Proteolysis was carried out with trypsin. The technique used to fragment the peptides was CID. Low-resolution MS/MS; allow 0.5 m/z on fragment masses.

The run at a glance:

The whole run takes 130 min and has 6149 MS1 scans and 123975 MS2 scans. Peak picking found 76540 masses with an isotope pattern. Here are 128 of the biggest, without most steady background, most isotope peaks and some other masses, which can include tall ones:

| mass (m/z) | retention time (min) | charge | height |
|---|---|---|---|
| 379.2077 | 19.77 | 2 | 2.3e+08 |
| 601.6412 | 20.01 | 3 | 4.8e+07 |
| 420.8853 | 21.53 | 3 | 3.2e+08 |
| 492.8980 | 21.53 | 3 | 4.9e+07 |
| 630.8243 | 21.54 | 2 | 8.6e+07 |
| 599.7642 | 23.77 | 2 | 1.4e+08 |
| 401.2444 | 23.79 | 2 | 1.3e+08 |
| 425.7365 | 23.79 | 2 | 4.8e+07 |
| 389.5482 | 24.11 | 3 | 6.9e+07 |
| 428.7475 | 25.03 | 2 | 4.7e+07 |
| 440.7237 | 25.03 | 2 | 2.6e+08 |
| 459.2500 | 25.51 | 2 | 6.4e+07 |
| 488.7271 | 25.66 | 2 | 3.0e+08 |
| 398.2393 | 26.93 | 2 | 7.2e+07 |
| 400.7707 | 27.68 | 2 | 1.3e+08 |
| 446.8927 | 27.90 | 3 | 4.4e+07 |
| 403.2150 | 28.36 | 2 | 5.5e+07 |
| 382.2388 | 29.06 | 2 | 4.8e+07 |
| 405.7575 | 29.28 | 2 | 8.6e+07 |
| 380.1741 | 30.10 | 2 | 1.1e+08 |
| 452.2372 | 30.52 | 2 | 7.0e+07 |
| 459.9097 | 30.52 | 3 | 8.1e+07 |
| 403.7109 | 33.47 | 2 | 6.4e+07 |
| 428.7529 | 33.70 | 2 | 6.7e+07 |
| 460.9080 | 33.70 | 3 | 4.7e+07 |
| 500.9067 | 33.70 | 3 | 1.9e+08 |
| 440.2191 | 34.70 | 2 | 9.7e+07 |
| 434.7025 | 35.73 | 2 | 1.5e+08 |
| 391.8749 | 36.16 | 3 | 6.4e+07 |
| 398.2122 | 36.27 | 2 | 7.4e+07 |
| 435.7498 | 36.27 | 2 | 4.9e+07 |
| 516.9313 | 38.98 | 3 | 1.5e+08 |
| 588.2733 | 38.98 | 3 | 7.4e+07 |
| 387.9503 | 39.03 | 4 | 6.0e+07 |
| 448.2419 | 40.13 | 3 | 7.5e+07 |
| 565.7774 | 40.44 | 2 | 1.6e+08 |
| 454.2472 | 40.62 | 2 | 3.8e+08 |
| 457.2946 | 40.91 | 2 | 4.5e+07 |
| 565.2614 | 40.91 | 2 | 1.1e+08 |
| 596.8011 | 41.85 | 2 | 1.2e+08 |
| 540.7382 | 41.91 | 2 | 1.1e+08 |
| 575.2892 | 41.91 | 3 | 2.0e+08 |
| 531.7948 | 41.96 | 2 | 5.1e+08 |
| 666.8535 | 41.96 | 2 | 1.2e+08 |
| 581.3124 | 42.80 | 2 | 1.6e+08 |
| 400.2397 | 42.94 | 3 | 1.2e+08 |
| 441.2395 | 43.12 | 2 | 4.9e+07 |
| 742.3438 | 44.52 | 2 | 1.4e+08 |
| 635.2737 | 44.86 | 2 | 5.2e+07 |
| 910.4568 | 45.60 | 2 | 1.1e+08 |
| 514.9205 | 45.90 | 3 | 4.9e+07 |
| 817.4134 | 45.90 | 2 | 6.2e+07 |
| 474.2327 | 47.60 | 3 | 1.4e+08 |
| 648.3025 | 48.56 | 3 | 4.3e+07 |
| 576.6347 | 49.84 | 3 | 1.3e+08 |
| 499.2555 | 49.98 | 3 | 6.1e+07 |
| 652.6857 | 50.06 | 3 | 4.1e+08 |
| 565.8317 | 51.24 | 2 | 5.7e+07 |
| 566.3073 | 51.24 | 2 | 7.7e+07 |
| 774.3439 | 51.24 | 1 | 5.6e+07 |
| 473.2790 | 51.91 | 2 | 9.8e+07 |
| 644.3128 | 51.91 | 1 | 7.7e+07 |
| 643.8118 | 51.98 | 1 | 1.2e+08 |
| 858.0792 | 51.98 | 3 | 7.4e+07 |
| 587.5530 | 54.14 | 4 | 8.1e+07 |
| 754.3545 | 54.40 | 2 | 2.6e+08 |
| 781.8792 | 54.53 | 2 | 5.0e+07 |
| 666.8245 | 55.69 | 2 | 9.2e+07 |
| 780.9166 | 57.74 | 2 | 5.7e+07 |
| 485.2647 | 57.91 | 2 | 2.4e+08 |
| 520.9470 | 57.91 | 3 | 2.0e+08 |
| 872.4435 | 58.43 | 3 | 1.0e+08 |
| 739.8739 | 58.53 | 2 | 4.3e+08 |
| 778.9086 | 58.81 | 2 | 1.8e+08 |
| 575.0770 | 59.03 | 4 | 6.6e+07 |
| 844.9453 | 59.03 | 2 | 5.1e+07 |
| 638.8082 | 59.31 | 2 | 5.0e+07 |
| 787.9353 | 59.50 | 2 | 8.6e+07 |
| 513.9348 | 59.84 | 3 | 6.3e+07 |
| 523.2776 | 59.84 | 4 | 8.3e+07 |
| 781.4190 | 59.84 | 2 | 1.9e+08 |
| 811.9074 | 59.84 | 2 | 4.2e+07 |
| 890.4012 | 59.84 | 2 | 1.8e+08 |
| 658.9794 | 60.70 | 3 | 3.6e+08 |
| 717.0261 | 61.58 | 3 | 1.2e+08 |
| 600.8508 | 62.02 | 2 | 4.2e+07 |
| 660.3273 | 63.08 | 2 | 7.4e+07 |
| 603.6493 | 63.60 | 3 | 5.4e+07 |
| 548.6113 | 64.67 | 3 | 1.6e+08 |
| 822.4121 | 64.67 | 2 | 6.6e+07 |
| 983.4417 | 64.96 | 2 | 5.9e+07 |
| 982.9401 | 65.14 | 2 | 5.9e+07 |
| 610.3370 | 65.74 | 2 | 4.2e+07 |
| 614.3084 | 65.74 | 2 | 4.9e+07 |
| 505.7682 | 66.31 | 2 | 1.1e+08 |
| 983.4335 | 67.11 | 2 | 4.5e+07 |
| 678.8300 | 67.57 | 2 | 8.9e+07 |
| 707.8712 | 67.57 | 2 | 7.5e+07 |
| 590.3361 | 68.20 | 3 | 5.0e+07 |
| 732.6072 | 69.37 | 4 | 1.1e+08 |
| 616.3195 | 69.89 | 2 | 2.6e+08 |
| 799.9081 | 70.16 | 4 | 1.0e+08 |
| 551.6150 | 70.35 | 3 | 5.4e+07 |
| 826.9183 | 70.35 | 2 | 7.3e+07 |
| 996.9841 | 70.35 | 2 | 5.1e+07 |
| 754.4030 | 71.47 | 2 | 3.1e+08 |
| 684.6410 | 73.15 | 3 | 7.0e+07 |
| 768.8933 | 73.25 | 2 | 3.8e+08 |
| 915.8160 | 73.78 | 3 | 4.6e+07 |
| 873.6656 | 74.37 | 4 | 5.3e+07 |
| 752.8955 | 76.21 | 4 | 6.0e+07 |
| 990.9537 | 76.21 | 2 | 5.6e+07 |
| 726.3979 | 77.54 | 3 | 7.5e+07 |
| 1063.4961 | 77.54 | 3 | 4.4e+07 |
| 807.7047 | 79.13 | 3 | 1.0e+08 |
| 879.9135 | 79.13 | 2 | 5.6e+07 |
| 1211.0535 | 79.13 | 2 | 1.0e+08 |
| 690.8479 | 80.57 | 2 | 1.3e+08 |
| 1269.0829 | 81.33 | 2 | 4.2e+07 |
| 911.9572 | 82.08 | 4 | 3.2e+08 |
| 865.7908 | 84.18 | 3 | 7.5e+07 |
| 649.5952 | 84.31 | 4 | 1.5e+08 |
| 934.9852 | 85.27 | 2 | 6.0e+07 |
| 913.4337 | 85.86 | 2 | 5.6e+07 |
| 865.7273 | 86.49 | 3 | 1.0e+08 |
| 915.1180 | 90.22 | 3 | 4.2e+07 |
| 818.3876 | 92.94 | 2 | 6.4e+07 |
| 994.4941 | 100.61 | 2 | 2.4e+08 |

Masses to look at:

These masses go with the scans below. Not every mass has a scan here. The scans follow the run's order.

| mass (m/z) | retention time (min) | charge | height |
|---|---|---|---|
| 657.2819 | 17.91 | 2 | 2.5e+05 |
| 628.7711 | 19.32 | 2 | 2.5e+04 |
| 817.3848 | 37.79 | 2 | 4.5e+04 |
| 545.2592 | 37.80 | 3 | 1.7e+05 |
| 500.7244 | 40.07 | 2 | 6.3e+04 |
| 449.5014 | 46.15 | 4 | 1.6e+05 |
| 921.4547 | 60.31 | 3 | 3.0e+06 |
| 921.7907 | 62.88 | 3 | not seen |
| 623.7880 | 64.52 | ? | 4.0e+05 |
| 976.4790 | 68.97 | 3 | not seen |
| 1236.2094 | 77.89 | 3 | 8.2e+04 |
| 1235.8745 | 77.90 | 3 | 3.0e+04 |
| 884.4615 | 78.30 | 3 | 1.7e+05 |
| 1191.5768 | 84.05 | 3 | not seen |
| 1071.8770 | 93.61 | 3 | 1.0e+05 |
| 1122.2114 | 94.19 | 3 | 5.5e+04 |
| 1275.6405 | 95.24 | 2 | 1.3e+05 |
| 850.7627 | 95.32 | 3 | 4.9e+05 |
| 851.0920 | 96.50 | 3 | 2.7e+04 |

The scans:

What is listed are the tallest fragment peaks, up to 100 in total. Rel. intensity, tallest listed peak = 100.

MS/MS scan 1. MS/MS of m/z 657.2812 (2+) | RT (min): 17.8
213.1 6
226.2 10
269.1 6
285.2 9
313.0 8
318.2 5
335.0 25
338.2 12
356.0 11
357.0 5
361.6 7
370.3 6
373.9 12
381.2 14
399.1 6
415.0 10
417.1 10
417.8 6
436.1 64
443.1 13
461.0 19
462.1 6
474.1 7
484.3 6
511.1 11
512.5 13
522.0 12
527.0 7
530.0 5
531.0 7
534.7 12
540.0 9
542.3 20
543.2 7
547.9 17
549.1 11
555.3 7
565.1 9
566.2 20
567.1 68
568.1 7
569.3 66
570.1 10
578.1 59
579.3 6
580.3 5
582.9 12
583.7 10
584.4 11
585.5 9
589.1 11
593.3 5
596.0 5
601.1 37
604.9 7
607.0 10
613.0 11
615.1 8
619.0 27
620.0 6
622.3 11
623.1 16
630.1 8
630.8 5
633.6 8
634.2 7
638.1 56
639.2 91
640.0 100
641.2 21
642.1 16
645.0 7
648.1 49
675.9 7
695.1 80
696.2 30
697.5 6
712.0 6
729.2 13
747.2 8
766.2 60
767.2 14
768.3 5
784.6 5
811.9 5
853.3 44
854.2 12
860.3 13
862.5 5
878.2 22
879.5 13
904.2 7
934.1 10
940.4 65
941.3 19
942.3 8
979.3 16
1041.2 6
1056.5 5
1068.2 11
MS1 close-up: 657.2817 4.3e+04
Annotation:
* 335.0 = y2 +C(+57.02)R
* 436.1 = y3 +T
* 567.1 = y4 +M
* 638.1 = y5 +A
* 695.1 = y6 +G
* 766.2 = y7 +A
* 853.3 = y8 +S
* 940.4 = y9 +S
* 534.7 = y10++ +Q
* 578.1 = y11++ +S
* 373.9 = b4
* 461.0 = b5 +S
* 619.0 = b7 +SA
* 747.2 = b9 +GA
* 878.2 = b10 +M
* 979.3 = b11 +T
* 356.0 = b4-H2O
* 443.1 = b5-H2O
* 530.0 = b6-H2O
* 531.0 = b6-NH3
* 729.2 = b9-H2O
* 648.1 = precursor-H2O++
* 462.1 = b5 M+1
* 568.1 = y4 M+1
* 620.0 = b7 M+1
* 696.2 = y6 M+1
* 767.2 = y7 M+1
* 854.2 = y8 M+1
* 941.3 = y9 M+1
Peptide call: ASSQSSAGAMTC(+57.02)R 99%

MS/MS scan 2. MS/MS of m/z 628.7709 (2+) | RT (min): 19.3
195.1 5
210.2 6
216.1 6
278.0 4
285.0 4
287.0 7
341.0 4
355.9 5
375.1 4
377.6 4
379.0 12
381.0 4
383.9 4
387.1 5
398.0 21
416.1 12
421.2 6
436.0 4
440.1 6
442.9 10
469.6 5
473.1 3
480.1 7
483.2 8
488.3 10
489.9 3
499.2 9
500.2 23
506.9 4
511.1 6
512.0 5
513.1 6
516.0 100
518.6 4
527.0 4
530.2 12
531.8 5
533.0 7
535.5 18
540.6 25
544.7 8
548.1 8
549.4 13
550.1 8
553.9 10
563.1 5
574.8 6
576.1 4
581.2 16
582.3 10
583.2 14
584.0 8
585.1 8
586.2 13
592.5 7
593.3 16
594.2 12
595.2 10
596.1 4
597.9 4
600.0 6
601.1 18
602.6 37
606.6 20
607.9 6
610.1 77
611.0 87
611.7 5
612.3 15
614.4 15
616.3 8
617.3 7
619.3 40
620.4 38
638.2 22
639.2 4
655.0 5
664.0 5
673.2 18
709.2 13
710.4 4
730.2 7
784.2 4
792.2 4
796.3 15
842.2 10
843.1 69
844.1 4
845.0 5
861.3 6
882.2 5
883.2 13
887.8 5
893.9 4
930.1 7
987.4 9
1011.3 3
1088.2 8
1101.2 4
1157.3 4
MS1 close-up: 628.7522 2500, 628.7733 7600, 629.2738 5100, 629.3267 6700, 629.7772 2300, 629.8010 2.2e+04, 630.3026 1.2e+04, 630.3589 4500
Against scan 1, this peptide measures about 57.02 Da lighter. The peaks in common include that scan's b7. Moved by the same mass: scan 1's y2 to 278.0, y3 to 379.0, y5 to 581.2, y6 to 638.2, y7 to 709.2.
Annotation:
* 278.0 = y2 +CR
* 379.0 = y3 +T
* 581.2 = y5 +AM
* 638.2 = y6 +G
* 709.2 = y7 +A
* 796.3 = y8 +S
* 883.2 = y9 +S
* 1011.3 = y10 +Q
* 593.3 = y12++ +SS
* 548.1 = b6
* 619.3 = b7 +A
* 563.1 = y5-H2O
* 442.9 = b5-H2O
* 530.2 = b6-H2O
* 601.1 = b7-H2O
* 730.2 = b9-NH3
* 861.3 = b10-NH3
* 639.2 = y6 M+1
* 710.4 = y7 M+1
Peptide call: ASSQSSAGAMTCR 99%

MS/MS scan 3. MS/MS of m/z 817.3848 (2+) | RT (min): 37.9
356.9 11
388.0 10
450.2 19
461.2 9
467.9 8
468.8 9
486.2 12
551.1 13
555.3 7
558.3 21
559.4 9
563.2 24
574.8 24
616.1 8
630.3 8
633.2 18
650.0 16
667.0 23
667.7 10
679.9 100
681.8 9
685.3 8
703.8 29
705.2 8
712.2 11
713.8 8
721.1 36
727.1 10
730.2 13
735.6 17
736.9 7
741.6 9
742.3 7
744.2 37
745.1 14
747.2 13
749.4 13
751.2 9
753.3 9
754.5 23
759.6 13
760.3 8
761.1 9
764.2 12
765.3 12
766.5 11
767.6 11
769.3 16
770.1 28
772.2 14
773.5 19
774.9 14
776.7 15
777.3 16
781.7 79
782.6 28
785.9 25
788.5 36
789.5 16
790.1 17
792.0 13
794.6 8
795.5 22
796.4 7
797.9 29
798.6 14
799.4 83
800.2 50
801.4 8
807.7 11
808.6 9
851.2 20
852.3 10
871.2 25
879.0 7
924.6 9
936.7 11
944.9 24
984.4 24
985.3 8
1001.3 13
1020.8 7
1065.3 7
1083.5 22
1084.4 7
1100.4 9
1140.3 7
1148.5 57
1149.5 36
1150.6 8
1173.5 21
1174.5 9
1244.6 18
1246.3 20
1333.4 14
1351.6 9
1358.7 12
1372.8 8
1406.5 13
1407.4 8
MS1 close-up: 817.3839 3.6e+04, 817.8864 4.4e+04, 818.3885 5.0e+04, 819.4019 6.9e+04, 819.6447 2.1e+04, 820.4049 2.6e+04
Annotation:
* 461.2 = y4
* 871.2 = y8
* 984.4 = y9 +I
* 1083.5 = y10 +V
* 1406.5 = y12 +C(+57.02)Y
* 703.8 = y12++
* 760.3 = y13++ +I
* 388.0 = b3 +NIC(+57.02)
* 551.1 = b4 +Y
* 1001.3 = b8
* 1173.5 = b10 +GD
* 1244.6 = b11 +A
* 744.2 = b13++ +KD
* 616.1 = y6-NH3
* 753.3 = y7-NH3
* 1065.3 = y10-H2O
* 633.2 = y6 or b5-NH3
* 985.3 = y9 M+1
* 1084.4 = y10 M+1
* 1174.5 = b10 M+1
* 1407.4 = y12 M+1
Peptide call: NIC(+57.02)YVITHGDAKDQ 99%

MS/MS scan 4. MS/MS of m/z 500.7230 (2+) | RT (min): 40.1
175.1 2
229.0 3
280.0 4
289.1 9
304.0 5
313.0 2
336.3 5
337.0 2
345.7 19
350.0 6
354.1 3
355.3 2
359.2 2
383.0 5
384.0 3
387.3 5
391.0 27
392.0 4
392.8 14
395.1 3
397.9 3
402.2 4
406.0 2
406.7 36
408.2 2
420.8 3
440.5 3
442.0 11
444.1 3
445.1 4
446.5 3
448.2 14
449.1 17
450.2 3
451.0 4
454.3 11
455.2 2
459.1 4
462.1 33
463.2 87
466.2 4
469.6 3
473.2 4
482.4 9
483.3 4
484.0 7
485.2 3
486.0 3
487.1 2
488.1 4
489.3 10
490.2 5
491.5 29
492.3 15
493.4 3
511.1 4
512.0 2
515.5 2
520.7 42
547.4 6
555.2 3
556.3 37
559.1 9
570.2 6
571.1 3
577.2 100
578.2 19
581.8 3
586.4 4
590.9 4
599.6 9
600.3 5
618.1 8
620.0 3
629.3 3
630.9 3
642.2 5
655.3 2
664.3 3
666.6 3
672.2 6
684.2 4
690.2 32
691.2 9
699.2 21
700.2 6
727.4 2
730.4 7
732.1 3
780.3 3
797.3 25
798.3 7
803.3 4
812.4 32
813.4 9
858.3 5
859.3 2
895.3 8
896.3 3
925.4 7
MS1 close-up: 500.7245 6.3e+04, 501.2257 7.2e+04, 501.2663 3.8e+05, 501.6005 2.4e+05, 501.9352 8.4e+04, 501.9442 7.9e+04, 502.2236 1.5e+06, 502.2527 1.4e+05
Annotation:
* 383.0 = y3 +NYS
* 454.3 = y4 +A
* 642.2 = y6 +MG
* 359.2 = b4
* 618.1 = b7 +MGA
* 600.3 = b7-H2O
* 491.5 = precursor-H2O++
* 455.2 = y4 M+1
Peptide call: ALSSMGANYS 80% or something unlisted 20%

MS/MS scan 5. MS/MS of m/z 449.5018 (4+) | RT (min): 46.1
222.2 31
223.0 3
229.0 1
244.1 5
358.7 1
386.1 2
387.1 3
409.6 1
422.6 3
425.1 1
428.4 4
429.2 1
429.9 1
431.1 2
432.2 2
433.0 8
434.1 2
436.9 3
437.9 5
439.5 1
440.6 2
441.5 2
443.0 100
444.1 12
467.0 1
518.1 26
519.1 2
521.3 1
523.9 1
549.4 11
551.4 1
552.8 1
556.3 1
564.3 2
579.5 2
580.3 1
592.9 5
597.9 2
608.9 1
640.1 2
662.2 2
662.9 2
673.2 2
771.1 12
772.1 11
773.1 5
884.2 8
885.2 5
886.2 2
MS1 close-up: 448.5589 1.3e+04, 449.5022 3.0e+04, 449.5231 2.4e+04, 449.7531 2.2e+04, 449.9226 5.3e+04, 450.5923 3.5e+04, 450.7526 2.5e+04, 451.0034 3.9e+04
Annotation: no ion series assigned
Peptide call: no reliable match

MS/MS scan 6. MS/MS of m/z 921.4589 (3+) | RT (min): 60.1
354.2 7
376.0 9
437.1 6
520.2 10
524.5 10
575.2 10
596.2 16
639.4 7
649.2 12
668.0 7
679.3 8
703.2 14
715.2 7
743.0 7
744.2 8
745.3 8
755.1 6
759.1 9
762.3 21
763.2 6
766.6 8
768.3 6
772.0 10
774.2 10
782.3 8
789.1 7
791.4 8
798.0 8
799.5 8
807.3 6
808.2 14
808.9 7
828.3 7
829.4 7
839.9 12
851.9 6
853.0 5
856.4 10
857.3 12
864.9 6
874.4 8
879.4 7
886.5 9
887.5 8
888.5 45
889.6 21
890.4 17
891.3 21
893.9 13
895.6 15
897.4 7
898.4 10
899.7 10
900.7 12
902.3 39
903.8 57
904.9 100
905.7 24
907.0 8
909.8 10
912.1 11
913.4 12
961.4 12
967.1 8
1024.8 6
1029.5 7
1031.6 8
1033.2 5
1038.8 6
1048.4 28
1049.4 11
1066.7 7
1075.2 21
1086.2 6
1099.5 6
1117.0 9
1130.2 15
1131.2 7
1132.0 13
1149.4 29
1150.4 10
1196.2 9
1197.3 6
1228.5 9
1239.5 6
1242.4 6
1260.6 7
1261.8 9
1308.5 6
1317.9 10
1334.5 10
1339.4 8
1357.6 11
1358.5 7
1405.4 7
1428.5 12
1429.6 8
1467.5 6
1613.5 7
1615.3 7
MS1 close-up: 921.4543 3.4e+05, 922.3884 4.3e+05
Annotation:
* 520.2 = y4
* 649.2 = y5 +E
* 762.3 = y6 +I
* 961.4 = y8 +AQ
* 1048.4 = y9 +S
* 1149.4 = y10 +T
* 575.2 = y10++
* 1334.5 = y13 +GGA
* 1405.4 = y14 +A
* 703.2 = y14++
* 888.5 = y17++ +LEE
* 967.1 = y18++ +R
* 1075.2 = y20++ +SE
* 1132.0 = y21++ +I
* 1196.2 = y22++ +E
* 1099.5 = b9
* 1228.5 = b10 +E
* 1357.6 = b11 +E
* 679.3 = b11++
* 1428.5 = b12 +A
* 772.0 = b14++ +GG
* 1613.5 = b15 +A
* 807.3 = b15++
* 744.2 = y6-H2O
* 596.2 = b5-H2O
* 763.2 = y6 M+1
* 1049.4 = y9 M+1
* 1150.4 = y10 M+1
* 1358.5 = b11 M+1
* 1429.6 = b12 M+1
Peptide call: ELEEISERLEEAGGATSAQIEMNKK 99%

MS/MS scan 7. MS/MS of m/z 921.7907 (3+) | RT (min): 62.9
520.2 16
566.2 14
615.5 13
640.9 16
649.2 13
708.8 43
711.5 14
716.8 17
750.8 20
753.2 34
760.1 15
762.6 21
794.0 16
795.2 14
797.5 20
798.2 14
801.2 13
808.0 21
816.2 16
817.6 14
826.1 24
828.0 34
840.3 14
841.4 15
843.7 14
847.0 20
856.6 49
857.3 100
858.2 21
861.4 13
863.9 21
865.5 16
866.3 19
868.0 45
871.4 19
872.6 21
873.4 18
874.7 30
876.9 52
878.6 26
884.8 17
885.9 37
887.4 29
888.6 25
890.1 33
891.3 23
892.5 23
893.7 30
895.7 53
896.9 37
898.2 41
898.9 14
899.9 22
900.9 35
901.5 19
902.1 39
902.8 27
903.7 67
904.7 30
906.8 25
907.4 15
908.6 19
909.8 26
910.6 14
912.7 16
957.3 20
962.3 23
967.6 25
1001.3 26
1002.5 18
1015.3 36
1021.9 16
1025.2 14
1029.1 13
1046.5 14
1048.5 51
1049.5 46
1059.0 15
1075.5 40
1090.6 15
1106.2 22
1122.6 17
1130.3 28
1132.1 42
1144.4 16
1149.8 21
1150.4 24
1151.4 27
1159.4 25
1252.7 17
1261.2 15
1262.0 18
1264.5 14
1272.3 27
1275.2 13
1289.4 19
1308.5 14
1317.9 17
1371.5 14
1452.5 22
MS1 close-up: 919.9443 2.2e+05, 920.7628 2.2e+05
Relative to scan 6, this peptide measures about 1.00 Da heavier. Shared peaks include that scan's y4, y5, y6, y20++ and y21++.
Annotation:
* 520.2 = y4
* 649.2 = y5 +E
* 762.6 = y6 +I
* 1150.4 = y10
* 967.6 = y18++
* 1075.5 = y20++ +SE
* 1132.1 = y21++ +I
* 1261.2 = y23++ +EE
* 1317.9 = y24++ +L
* 901.5 = b17++
* 1122.6 = b21++
Peptide call: ELEEISERLEEAGGATSAQ(+0.98)IEMNKK 75% or ELEEISERLEEAGGATSAQIEMNKK with an M+1 precursor 10% or something unlisted 15%

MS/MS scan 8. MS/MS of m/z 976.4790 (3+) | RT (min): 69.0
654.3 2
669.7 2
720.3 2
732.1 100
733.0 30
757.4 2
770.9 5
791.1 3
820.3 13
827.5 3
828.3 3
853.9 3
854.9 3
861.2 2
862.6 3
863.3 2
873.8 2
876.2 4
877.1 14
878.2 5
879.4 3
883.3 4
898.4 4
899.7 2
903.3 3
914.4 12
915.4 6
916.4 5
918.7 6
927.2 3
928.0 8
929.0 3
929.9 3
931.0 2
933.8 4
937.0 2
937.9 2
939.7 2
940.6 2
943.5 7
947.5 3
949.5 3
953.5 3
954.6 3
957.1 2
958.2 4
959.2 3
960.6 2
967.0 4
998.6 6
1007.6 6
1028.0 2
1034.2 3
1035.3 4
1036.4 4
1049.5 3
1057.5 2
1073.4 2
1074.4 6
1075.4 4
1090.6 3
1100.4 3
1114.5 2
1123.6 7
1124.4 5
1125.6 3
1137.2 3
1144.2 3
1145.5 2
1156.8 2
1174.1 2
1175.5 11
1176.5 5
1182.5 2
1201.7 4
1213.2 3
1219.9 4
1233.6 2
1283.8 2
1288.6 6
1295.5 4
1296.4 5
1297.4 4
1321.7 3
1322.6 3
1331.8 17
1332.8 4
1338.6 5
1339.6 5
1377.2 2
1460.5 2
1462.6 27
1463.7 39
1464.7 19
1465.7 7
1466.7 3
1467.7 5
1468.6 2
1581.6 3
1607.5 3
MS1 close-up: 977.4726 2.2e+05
Annotation:
* 914.4 = y9
* 1074.4 = y10 +C(+57.02)
* 1175.5 = y11 +T
* 1288.6 = y12 +L
* 1331.8 = y23++
* 820.3 = b14++
* 877.1 = b15++ +L
* 915.4 = y9 M+1
* 1075.4 = y10 M+1
* 1176.5 = y11 M+1
Peptide call: AGHPFMWN(+0.98)QHLGYVLTC(+57.02)PSNLGTGLR 45% or AGHPFMWNQ(+0.98)HLGYVLTC(+57.02)PSNLGTGLR 40% or something unlisted 15%
The fragments leave the site open.

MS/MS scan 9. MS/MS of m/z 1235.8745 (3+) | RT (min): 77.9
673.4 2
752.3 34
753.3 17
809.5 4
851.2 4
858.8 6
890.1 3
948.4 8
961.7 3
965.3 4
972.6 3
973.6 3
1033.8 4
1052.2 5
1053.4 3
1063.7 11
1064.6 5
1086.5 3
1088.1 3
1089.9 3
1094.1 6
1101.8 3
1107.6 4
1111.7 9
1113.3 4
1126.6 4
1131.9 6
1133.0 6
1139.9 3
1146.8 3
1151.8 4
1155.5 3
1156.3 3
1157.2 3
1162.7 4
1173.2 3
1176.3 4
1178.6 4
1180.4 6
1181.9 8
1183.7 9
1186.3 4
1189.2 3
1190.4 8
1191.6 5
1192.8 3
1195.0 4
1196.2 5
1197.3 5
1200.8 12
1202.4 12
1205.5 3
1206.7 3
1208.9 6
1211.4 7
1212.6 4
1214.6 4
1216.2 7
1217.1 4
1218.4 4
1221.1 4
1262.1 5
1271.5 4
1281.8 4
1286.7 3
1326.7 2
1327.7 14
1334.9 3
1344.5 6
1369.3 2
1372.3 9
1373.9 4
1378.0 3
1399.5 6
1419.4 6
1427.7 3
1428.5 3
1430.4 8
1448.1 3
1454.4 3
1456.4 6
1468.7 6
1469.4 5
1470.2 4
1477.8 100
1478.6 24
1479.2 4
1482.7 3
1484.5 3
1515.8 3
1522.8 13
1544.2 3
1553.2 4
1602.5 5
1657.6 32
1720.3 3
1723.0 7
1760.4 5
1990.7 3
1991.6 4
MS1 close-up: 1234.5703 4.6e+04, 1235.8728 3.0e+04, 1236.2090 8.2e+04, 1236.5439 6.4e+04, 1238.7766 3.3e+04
Annotation:
* 752.3 = y6
* 851.2 = y7 +V
* 965.3 = y8 +N
* 1183.7 = y10 +MS
* 1399.5 = y12 +ES
* 1063.7 = y29+++
* 1990.7 = b18
* 1262.1 = b24++
* 1327.7 = b25++ +M
* 1477.8 = b28++ +SNV
* 1657.6 = b31++ +PYV
* 948.4 = y8-NH3
* 753.3 = y6 M+1
* 1991.6 = b18 M+1
Peptide call: AIMMASQSLMC(+57.02)GHQDVMVAGGMESMSNVPYVMSR 90%

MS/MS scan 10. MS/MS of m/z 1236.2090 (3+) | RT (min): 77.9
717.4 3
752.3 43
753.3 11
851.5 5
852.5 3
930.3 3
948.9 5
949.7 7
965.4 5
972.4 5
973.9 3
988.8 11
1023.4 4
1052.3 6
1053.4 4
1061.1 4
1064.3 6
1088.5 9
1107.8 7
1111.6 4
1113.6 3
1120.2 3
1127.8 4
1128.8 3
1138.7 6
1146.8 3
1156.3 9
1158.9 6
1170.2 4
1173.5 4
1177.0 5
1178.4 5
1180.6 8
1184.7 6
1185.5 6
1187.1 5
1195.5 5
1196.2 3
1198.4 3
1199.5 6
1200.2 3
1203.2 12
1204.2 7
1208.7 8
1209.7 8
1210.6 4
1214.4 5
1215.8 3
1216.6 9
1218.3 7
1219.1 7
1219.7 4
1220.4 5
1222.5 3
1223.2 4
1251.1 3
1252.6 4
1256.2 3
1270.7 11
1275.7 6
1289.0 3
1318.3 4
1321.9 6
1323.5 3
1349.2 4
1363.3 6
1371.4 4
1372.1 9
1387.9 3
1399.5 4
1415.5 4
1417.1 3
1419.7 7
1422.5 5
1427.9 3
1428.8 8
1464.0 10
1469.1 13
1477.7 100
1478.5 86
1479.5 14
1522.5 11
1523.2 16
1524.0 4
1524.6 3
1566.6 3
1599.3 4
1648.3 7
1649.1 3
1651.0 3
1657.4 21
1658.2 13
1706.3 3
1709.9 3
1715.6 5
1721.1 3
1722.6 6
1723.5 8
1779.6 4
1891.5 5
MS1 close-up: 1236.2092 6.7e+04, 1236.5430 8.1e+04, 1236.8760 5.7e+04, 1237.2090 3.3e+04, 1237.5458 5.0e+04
Annotation:
* 752.3 = y6
* 851.5 = y7 +V
* 1270.7 = y11
* 1399.5 = y12 +E
* 1088.5 = b21++
* 1477.7 = b28++
* 1657.4 = b31++ +PYV
* 1469.1 = b28-H2O++ or b28-NH3++
* 753.3 = y6 M+1
* 852.5 = y7 M+1
Peptide call: AIMMASQSLMC(+57.02)GHQDVMVAGGMESMSNVPYVMSR with an M+1 precursor 90%

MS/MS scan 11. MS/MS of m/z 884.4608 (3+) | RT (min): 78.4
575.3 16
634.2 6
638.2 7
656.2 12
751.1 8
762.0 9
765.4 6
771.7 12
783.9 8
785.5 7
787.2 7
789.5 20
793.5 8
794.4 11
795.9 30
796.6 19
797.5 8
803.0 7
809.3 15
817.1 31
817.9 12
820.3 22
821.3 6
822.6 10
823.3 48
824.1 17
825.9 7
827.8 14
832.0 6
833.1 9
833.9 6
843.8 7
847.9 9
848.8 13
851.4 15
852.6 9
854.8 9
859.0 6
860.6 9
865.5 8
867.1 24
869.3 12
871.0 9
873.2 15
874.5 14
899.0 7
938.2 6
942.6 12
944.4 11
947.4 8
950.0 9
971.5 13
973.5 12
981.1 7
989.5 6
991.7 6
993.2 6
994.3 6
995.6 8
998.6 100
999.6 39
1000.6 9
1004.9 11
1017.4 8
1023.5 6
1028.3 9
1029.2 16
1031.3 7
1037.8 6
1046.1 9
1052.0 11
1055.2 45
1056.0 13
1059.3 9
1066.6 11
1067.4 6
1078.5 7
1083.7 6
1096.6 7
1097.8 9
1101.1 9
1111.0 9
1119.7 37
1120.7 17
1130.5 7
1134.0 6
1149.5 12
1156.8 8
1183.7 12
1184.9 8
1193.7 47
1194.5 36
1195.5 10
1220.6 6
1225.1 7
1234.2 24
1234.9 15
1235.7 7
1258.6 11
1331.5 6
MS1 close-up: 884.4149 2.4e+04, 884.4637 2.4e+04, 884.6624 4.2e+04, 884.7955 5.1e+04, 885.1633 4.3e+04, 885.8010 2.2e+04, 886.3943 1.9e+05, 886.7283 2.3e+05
Annotation:
* 634.2 = y5
* 973.5 = y9
* 793.5 = y16++
* 950.0 = y19++ +SLL
* 998.6 = y20++ +P
* 1055.2 = y21++ +L
* 1119.7 = y22++ +E
* 1183.7 = y23++ +Q
* 1234.2 = y24++ +T
* 823.3 = y24+++
* 1066.6 = b10
* 1193.7 = b12-NH3
* 1067.4 = b10 M+1
* 1194.5 = b12-NH3 M+1
Peptide call: AITQELPSLLGSIGLGKNPGAPN(+0.98)C(+57.02)DK 85% or AITQELPSLLGSIGLGKN(+0.98)PGAPNC(+57.02)DK 5%
The fragments leave the site open.

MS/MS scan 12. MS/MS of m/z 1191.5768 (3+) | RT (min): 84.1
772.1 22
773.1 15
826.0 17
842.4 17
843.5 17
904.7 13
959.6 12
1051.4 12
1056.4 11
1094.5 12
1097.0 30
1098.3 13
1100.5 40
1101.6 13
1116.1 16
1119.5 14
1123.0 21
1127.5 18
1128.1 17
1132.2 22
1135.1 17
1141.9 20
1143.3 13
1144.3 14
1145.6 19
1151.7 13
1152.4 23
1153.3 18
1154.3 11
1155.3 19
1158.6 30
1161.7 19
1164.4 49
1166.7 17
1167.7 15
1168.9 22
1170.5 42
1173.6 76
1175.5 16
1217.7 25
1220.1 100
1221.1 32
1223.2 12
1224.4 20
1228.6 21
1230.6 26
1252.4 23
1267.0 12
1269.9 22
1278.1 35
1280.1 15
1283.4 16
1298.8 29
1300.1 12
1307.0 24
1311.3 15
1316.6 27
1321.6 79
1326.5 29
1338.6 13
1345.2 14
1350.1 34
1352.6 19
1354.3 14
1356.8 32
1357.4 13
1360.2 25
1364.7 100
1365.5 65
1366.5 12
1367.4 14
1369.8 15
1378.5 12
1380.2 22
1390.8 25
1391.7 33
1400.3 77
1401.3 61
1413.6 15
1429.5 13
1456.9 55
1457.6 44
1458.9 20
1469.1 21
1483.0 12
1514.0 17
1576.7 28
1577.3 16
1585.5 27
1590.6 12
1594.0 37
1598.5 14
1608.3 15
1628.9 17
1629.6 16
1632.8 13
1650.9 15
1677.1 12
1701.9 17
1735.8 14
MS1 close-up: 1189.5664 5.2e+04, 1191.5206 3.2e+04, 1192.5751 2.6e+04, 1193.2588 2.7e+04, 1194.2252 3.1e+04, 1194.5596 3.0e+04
Annotation:
* 1220.1 = y21++
* 1321.6 = y23++ +SD
* 1364.7 = y24++ +S
* 1400.3 = y25++ +A
* 1456.9 = y26++ +L
* 1628.9 = y29++ +AC(+57.02)L
* 1230.6 = b12
* 1650.9 = b30++
Peptide call: SEVAC(+57.02)LLASSDPLAQISEDKPYAELWMGTHPR with an M+1 precursor 75% or SEVAC(+57.02)LLASSDPLAQ(+0.98)ISEDKPYAELWMGTHPR 5% or something unlisted 20%
A deamidated peptide is hard to tell from a heavier isotope of the unmodified one.

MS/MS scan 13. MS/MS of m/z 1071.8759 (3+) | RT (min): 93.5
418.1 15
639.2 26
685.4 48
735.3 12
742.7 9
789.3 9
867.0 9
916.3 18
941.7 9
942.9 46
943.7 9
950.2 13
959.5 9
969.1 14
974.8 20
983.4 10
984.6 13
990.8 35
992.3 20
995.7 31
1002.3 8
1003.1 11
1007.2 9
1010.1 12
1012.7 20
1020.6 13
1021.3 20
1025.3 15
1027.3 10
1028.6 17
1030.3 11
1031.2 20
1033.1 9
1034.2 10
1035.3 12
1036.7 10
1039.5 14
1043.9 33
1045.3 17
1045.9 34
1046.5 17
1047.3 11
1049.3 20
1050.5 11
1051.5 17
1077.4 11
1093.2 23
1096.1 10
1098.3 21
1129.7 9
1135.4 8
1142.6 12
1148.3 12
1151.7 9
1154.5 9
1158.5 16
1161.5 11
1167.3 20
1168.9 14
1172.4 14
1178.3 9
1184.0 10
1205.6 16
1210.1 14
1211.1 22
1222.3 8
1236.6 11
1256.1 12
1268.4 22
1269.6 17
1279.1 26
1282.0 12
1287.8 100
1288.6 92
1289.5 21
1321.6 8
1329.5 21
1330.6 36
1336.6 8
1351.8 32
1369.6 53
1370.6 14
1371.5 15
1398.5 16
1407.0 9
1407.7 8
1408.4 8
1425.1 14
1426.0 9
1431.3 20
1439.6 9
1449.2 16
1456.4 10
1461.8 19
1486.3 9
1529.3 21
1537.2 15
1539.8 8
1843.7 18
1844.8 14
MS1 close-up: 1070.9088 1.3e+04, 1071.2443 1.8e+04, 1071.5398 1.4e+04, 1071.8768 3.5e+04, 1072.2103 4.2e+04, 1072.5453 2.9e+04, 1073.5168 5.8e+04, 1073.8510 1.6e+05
Annotation:
* 418.1 = y4
* 916.3 = y10
* 1045.3 = y11 +E
* 1158.5 = y12 +I
* 1369.6 = y14 +PN
* 685.4 = y14++
* 942.9 = y19++
* 992.3 = y20++ +V
* 1287.8 = y25++
* 1351.8 = y26++ +Q
* 1425.1 = y27++ +F
* 639.2 = b5
* 1329.5 = b11
* 1843.7 = b16
* 1049.3 = b9-H2O
* 1398.5 = b26++ or b12-H2O
* 1050.5 = b9-H2O M+1
* 1370.6 = y14 M+1
* 1844.8 = b16 M+1
Peptide call: SIYFQPPSFYVSAQDLPNIEN(+0.98)GGVAVLTGK with an M+1 precursor 80% or SIYFQPPSFYVSAQ(+0.98)DLPNIEN(+0.98)GGVAVLTGK 5% or something unlisted 15%

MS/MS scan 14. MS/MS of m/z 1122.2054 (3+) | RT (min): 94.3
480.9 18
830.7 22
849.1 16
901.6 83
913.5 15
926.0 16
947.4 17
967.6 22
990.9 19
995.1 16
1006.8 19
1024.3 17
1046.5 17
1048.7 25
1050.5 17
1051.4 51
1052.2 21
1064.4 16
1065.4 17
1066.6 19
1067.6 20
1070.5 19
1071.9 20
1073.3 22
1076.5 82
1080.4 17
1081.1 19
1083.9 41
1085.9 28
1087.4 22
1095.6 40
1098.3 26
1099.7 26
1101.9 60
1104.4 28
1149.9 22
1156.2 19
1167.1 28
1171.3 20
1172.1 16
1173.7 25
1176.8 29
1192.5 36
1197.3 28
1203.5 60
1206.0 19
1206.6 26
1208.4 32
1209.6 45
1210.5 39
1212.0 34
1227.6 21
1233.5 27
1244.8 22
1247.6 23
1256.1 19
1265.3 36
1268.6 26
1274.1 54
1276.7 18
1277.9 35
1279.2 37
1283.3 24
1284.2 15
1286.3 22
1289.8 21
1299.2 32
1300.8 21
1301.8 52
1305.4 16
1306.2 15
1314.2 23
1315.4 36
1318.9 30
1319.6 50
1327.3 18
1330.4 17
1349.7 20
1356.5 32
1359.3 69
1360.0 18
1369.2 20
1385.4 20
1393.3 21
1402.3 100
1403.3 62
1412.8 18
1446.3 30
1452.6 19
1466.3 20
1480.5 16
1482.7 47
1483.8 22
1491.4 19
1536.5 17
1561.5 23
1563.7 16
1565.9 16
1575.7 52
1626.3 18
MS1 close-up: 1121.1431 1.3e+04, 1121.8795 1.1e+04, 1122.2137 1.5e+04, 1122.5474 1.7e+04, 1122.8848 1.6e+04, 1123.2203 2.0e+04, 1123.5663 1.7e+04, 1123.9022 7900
Annotation:
* 1412.8 = y14
* 1051.4 = y20++
* 1209.6 = y23++ +GFL
* 1274.1 = y24++ +Q(+0.98)
* 1359.3 = y26++ +GL
* 1482.7 = y28++ +C(+57.02)S
* 1575.7 = y30++ +DA
* 1626.3 = y31++ +T
* 947.4 = b9
* 1247.6 = b12-NH3
Peptide call: LTDAC(+57.02)SGLQ(+0.98)GFLIFHSFGGGTGSGFTSLLMER 65% or something unlisted 35%

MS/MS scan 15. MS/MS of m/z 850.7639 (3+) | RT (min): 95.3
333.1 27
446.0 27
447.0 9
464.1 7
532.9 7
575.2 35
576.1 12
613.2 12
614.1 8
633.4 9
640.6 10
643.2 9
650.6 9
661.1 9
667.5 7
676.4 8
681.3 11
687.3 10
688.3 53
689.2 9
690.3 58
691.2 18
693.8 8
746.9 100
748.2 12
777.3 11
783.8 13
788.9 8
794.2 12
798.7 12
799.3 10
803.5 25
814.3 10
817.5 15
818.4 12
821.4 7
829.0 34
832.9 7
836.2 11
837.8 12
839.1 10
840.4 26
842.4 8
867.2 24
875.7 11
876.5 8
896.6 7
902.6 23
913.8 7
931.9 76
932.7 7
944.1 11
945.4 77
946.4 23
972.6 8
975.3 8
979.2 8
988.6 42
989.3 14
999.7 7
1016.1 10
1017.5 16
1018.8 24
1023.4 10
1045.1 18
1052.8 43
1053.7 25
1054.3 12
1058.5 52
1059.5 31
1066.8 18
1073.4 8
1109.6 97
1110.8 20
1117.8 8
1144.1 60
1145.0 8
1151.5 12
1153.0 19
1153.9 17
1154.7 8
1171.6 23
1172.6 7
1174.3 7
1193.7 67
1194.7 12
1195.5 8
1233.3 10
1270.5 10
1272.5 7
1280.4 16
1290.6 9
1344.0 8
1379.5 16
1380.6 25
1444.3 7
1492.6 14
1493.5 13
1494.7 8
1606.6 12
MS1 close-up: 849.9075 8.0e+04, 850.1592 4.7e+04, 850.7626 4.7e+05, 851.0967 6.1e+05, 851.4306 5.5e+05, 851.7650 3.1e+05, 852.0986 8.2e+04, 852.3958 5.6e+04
Annotation:
* 333.1 = y3 +SVK
* 575.2 = y5 +EL
* 688.3 = y6 +L
* 817.5 = y7 +E
* 945.4 = y8 +Q
* 1058.5 = y9 +L
* 1171.6 = y10 +I
* 1270.5 = y11 +V
* 837.8 = y14++ +FQE
* 1174.3 = y21++
* 661.1 = b7
* 748.2 = b8 +S
* 1023.4 = b10 +QF
* 1151.5 = b11 +Q
* 1280.4 = b12 +E
* 640.6 = b12++
* 1379.5 = b13 +V
* 690.3 = b13++
* 1492.6 = b14 +I
* 746.9 = b14++
* 803.5 = b15++ +L
* 867.2 = b16++ +Q
* 931.9 = b17++ +E
* 988.6 = b18++ +L
* 1052.8 = b19++ +E
* 1109.6 = b20++ +L
* 1153.0 = b21++ +S
* 799.3 = y7-H2O
* 829.0 = y14-H2O++
* 643.2 = b7-H2O
* 681.3 = b13-H2O++
* 794.2 = b15-H2O++
* 1144.1 = b21-H2O++
* 1193.7 = b22-H2O++
* 689.2 = y6 M+1
* 946.4 = y8 M+1
* 1059.5 = y9 M+1
* 1172.6 = y10 M+1
* 1493.5 = b14 M+1
Peptide call: AMSQDGASQFQEVILQELELSVK 99%

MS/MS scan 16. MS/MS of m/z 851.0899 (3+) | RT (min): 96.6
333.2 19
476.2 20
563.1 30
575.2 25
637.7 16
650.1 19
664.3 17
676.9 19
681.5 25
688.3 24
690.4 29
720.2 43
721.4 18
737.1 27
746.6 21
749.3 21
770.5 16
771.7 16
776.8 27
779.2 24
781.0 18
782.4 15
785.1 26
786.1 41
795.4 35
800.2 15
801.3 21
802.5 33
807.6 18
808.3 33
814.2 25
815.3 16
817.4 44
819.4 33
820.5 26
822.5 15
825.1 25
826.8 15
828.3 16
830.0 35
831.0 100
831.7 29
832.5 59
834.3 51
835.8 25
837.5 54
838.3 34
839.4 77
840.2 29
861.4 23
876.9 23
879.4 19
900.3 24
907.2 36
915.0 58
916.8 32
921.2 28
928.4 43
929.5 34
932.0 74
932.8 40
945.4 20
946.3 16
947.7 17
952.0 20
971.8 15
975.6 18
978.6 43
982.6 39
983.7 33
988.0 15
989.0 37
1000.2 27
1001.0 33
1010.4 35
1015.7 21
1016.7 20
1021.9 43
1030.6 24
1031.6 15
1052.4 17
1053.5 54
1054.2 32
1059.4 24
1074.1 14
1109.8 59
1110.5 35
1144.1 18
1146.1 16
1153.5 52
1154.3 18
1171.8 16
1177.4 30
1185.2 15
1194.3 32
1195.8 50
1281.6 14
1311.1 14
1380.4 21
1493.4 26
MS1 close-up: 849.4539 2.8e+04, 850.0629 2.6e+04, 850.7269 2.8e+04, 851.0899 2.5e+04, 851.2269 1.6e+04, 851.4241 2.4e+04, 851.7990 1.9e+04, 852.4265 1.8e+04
Annotation:
* 333.2 = y3 +SVK
* 575.2 = y5 +EL
* 688.3 = y6 +L
* 817.4 = y7 +E
* 945.4 = y8 +Q
* 1171.8 = y10 +IL
* 1010.4 = y18++
* 1281.6 = b12
* 1380.4 = b13 +V
* 989.0 = b18++
* 1053.5 = b19++ +E
* 1110.5 = b20++ +L
* 1153.5 = b21++ +S
* 1194.3 = b22-H2O++
Peptide call: AMSQDGASQFQ(+0.98)EVILQELELSVK 30% or AMSQ(+0.98)DGASQFQEVILQELELSVK 25% or AMSQDGASQ(+0.98)FQEVILQELELSVK 20% or AMSQDGASQFQEVILQ(+0.98)ELELSVK 5% or something unlisted 20%
The fragments leave the site open.

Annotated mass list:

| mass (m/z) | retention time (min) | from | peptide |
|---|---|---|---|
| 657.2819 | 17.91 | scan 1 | ASSQSSAGAMTC(+57.02)R |
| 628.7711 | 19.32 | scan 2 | ASSQSSAGAMTCR |
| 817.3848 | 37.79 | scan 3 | NIC(+57.02)YVITHGDAKDQ |
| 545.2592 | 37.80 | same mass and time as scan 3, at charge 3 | NIC(+57.02)YVITHGDAKDQ |
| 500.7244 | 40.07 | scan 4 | ALSSMGANYS (uncertain) |
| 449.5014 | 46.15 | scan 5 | unknown |
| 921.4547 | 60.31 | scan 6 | ELEEISERLEEAGGATSAQIEMNKK |
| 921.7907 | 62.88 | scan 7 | ELEEISERLEEAGGATSAQ(+0.98)IEMNKK (modification uncertain) |
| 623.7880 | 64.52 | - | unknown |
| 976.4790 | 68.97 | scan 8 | AGHPFMWN(+0.98)QHLGYVLTC(+57.02)PSNLGTGLR (site uncertain) |
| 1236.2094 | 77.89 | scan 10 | AIMMASQSLMC(+57.02)GHQDVMVAGGMESMSNVPYVMSR with an M+1 precursor |
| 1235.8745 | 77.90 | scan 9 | AIMMASQSLMC(+57.02)GHQDVMVAGGMESMSNVPYVMSR |
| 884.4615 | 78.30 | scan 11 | AITQELPSLLGSIGLGKNPGAPN(+0.98)C(+57.02)DK (site uncertain) |
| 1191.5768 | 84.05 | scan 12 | SEVAC(+57.02)LLASSDPLAQISEDKPYAELWMGTHPR with an M+1 precursor (uncertain) |
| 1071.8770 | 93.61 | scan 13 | SIYFQPPSFYVSAQDLPNIEN(+0.98)GGVAVLTGK with an M+1 precursor (modification uncertain) |
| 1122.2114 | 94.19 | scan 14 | LTDAC(+57.02)SGLQ(+0.98)GFLIFHSFGGGTGSGFTSLLMER (uncertain) |
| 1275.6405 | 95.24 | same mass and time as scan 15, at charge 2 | AMSQDGASQFQEVILQELELSVK |
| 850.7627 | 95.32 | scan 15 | AMSQDGASQFQEVILQELELSVK |
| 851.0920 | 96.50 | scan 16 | AMSQDGASQFQ(+0.98)EVILQELELSVK (site uncertain) |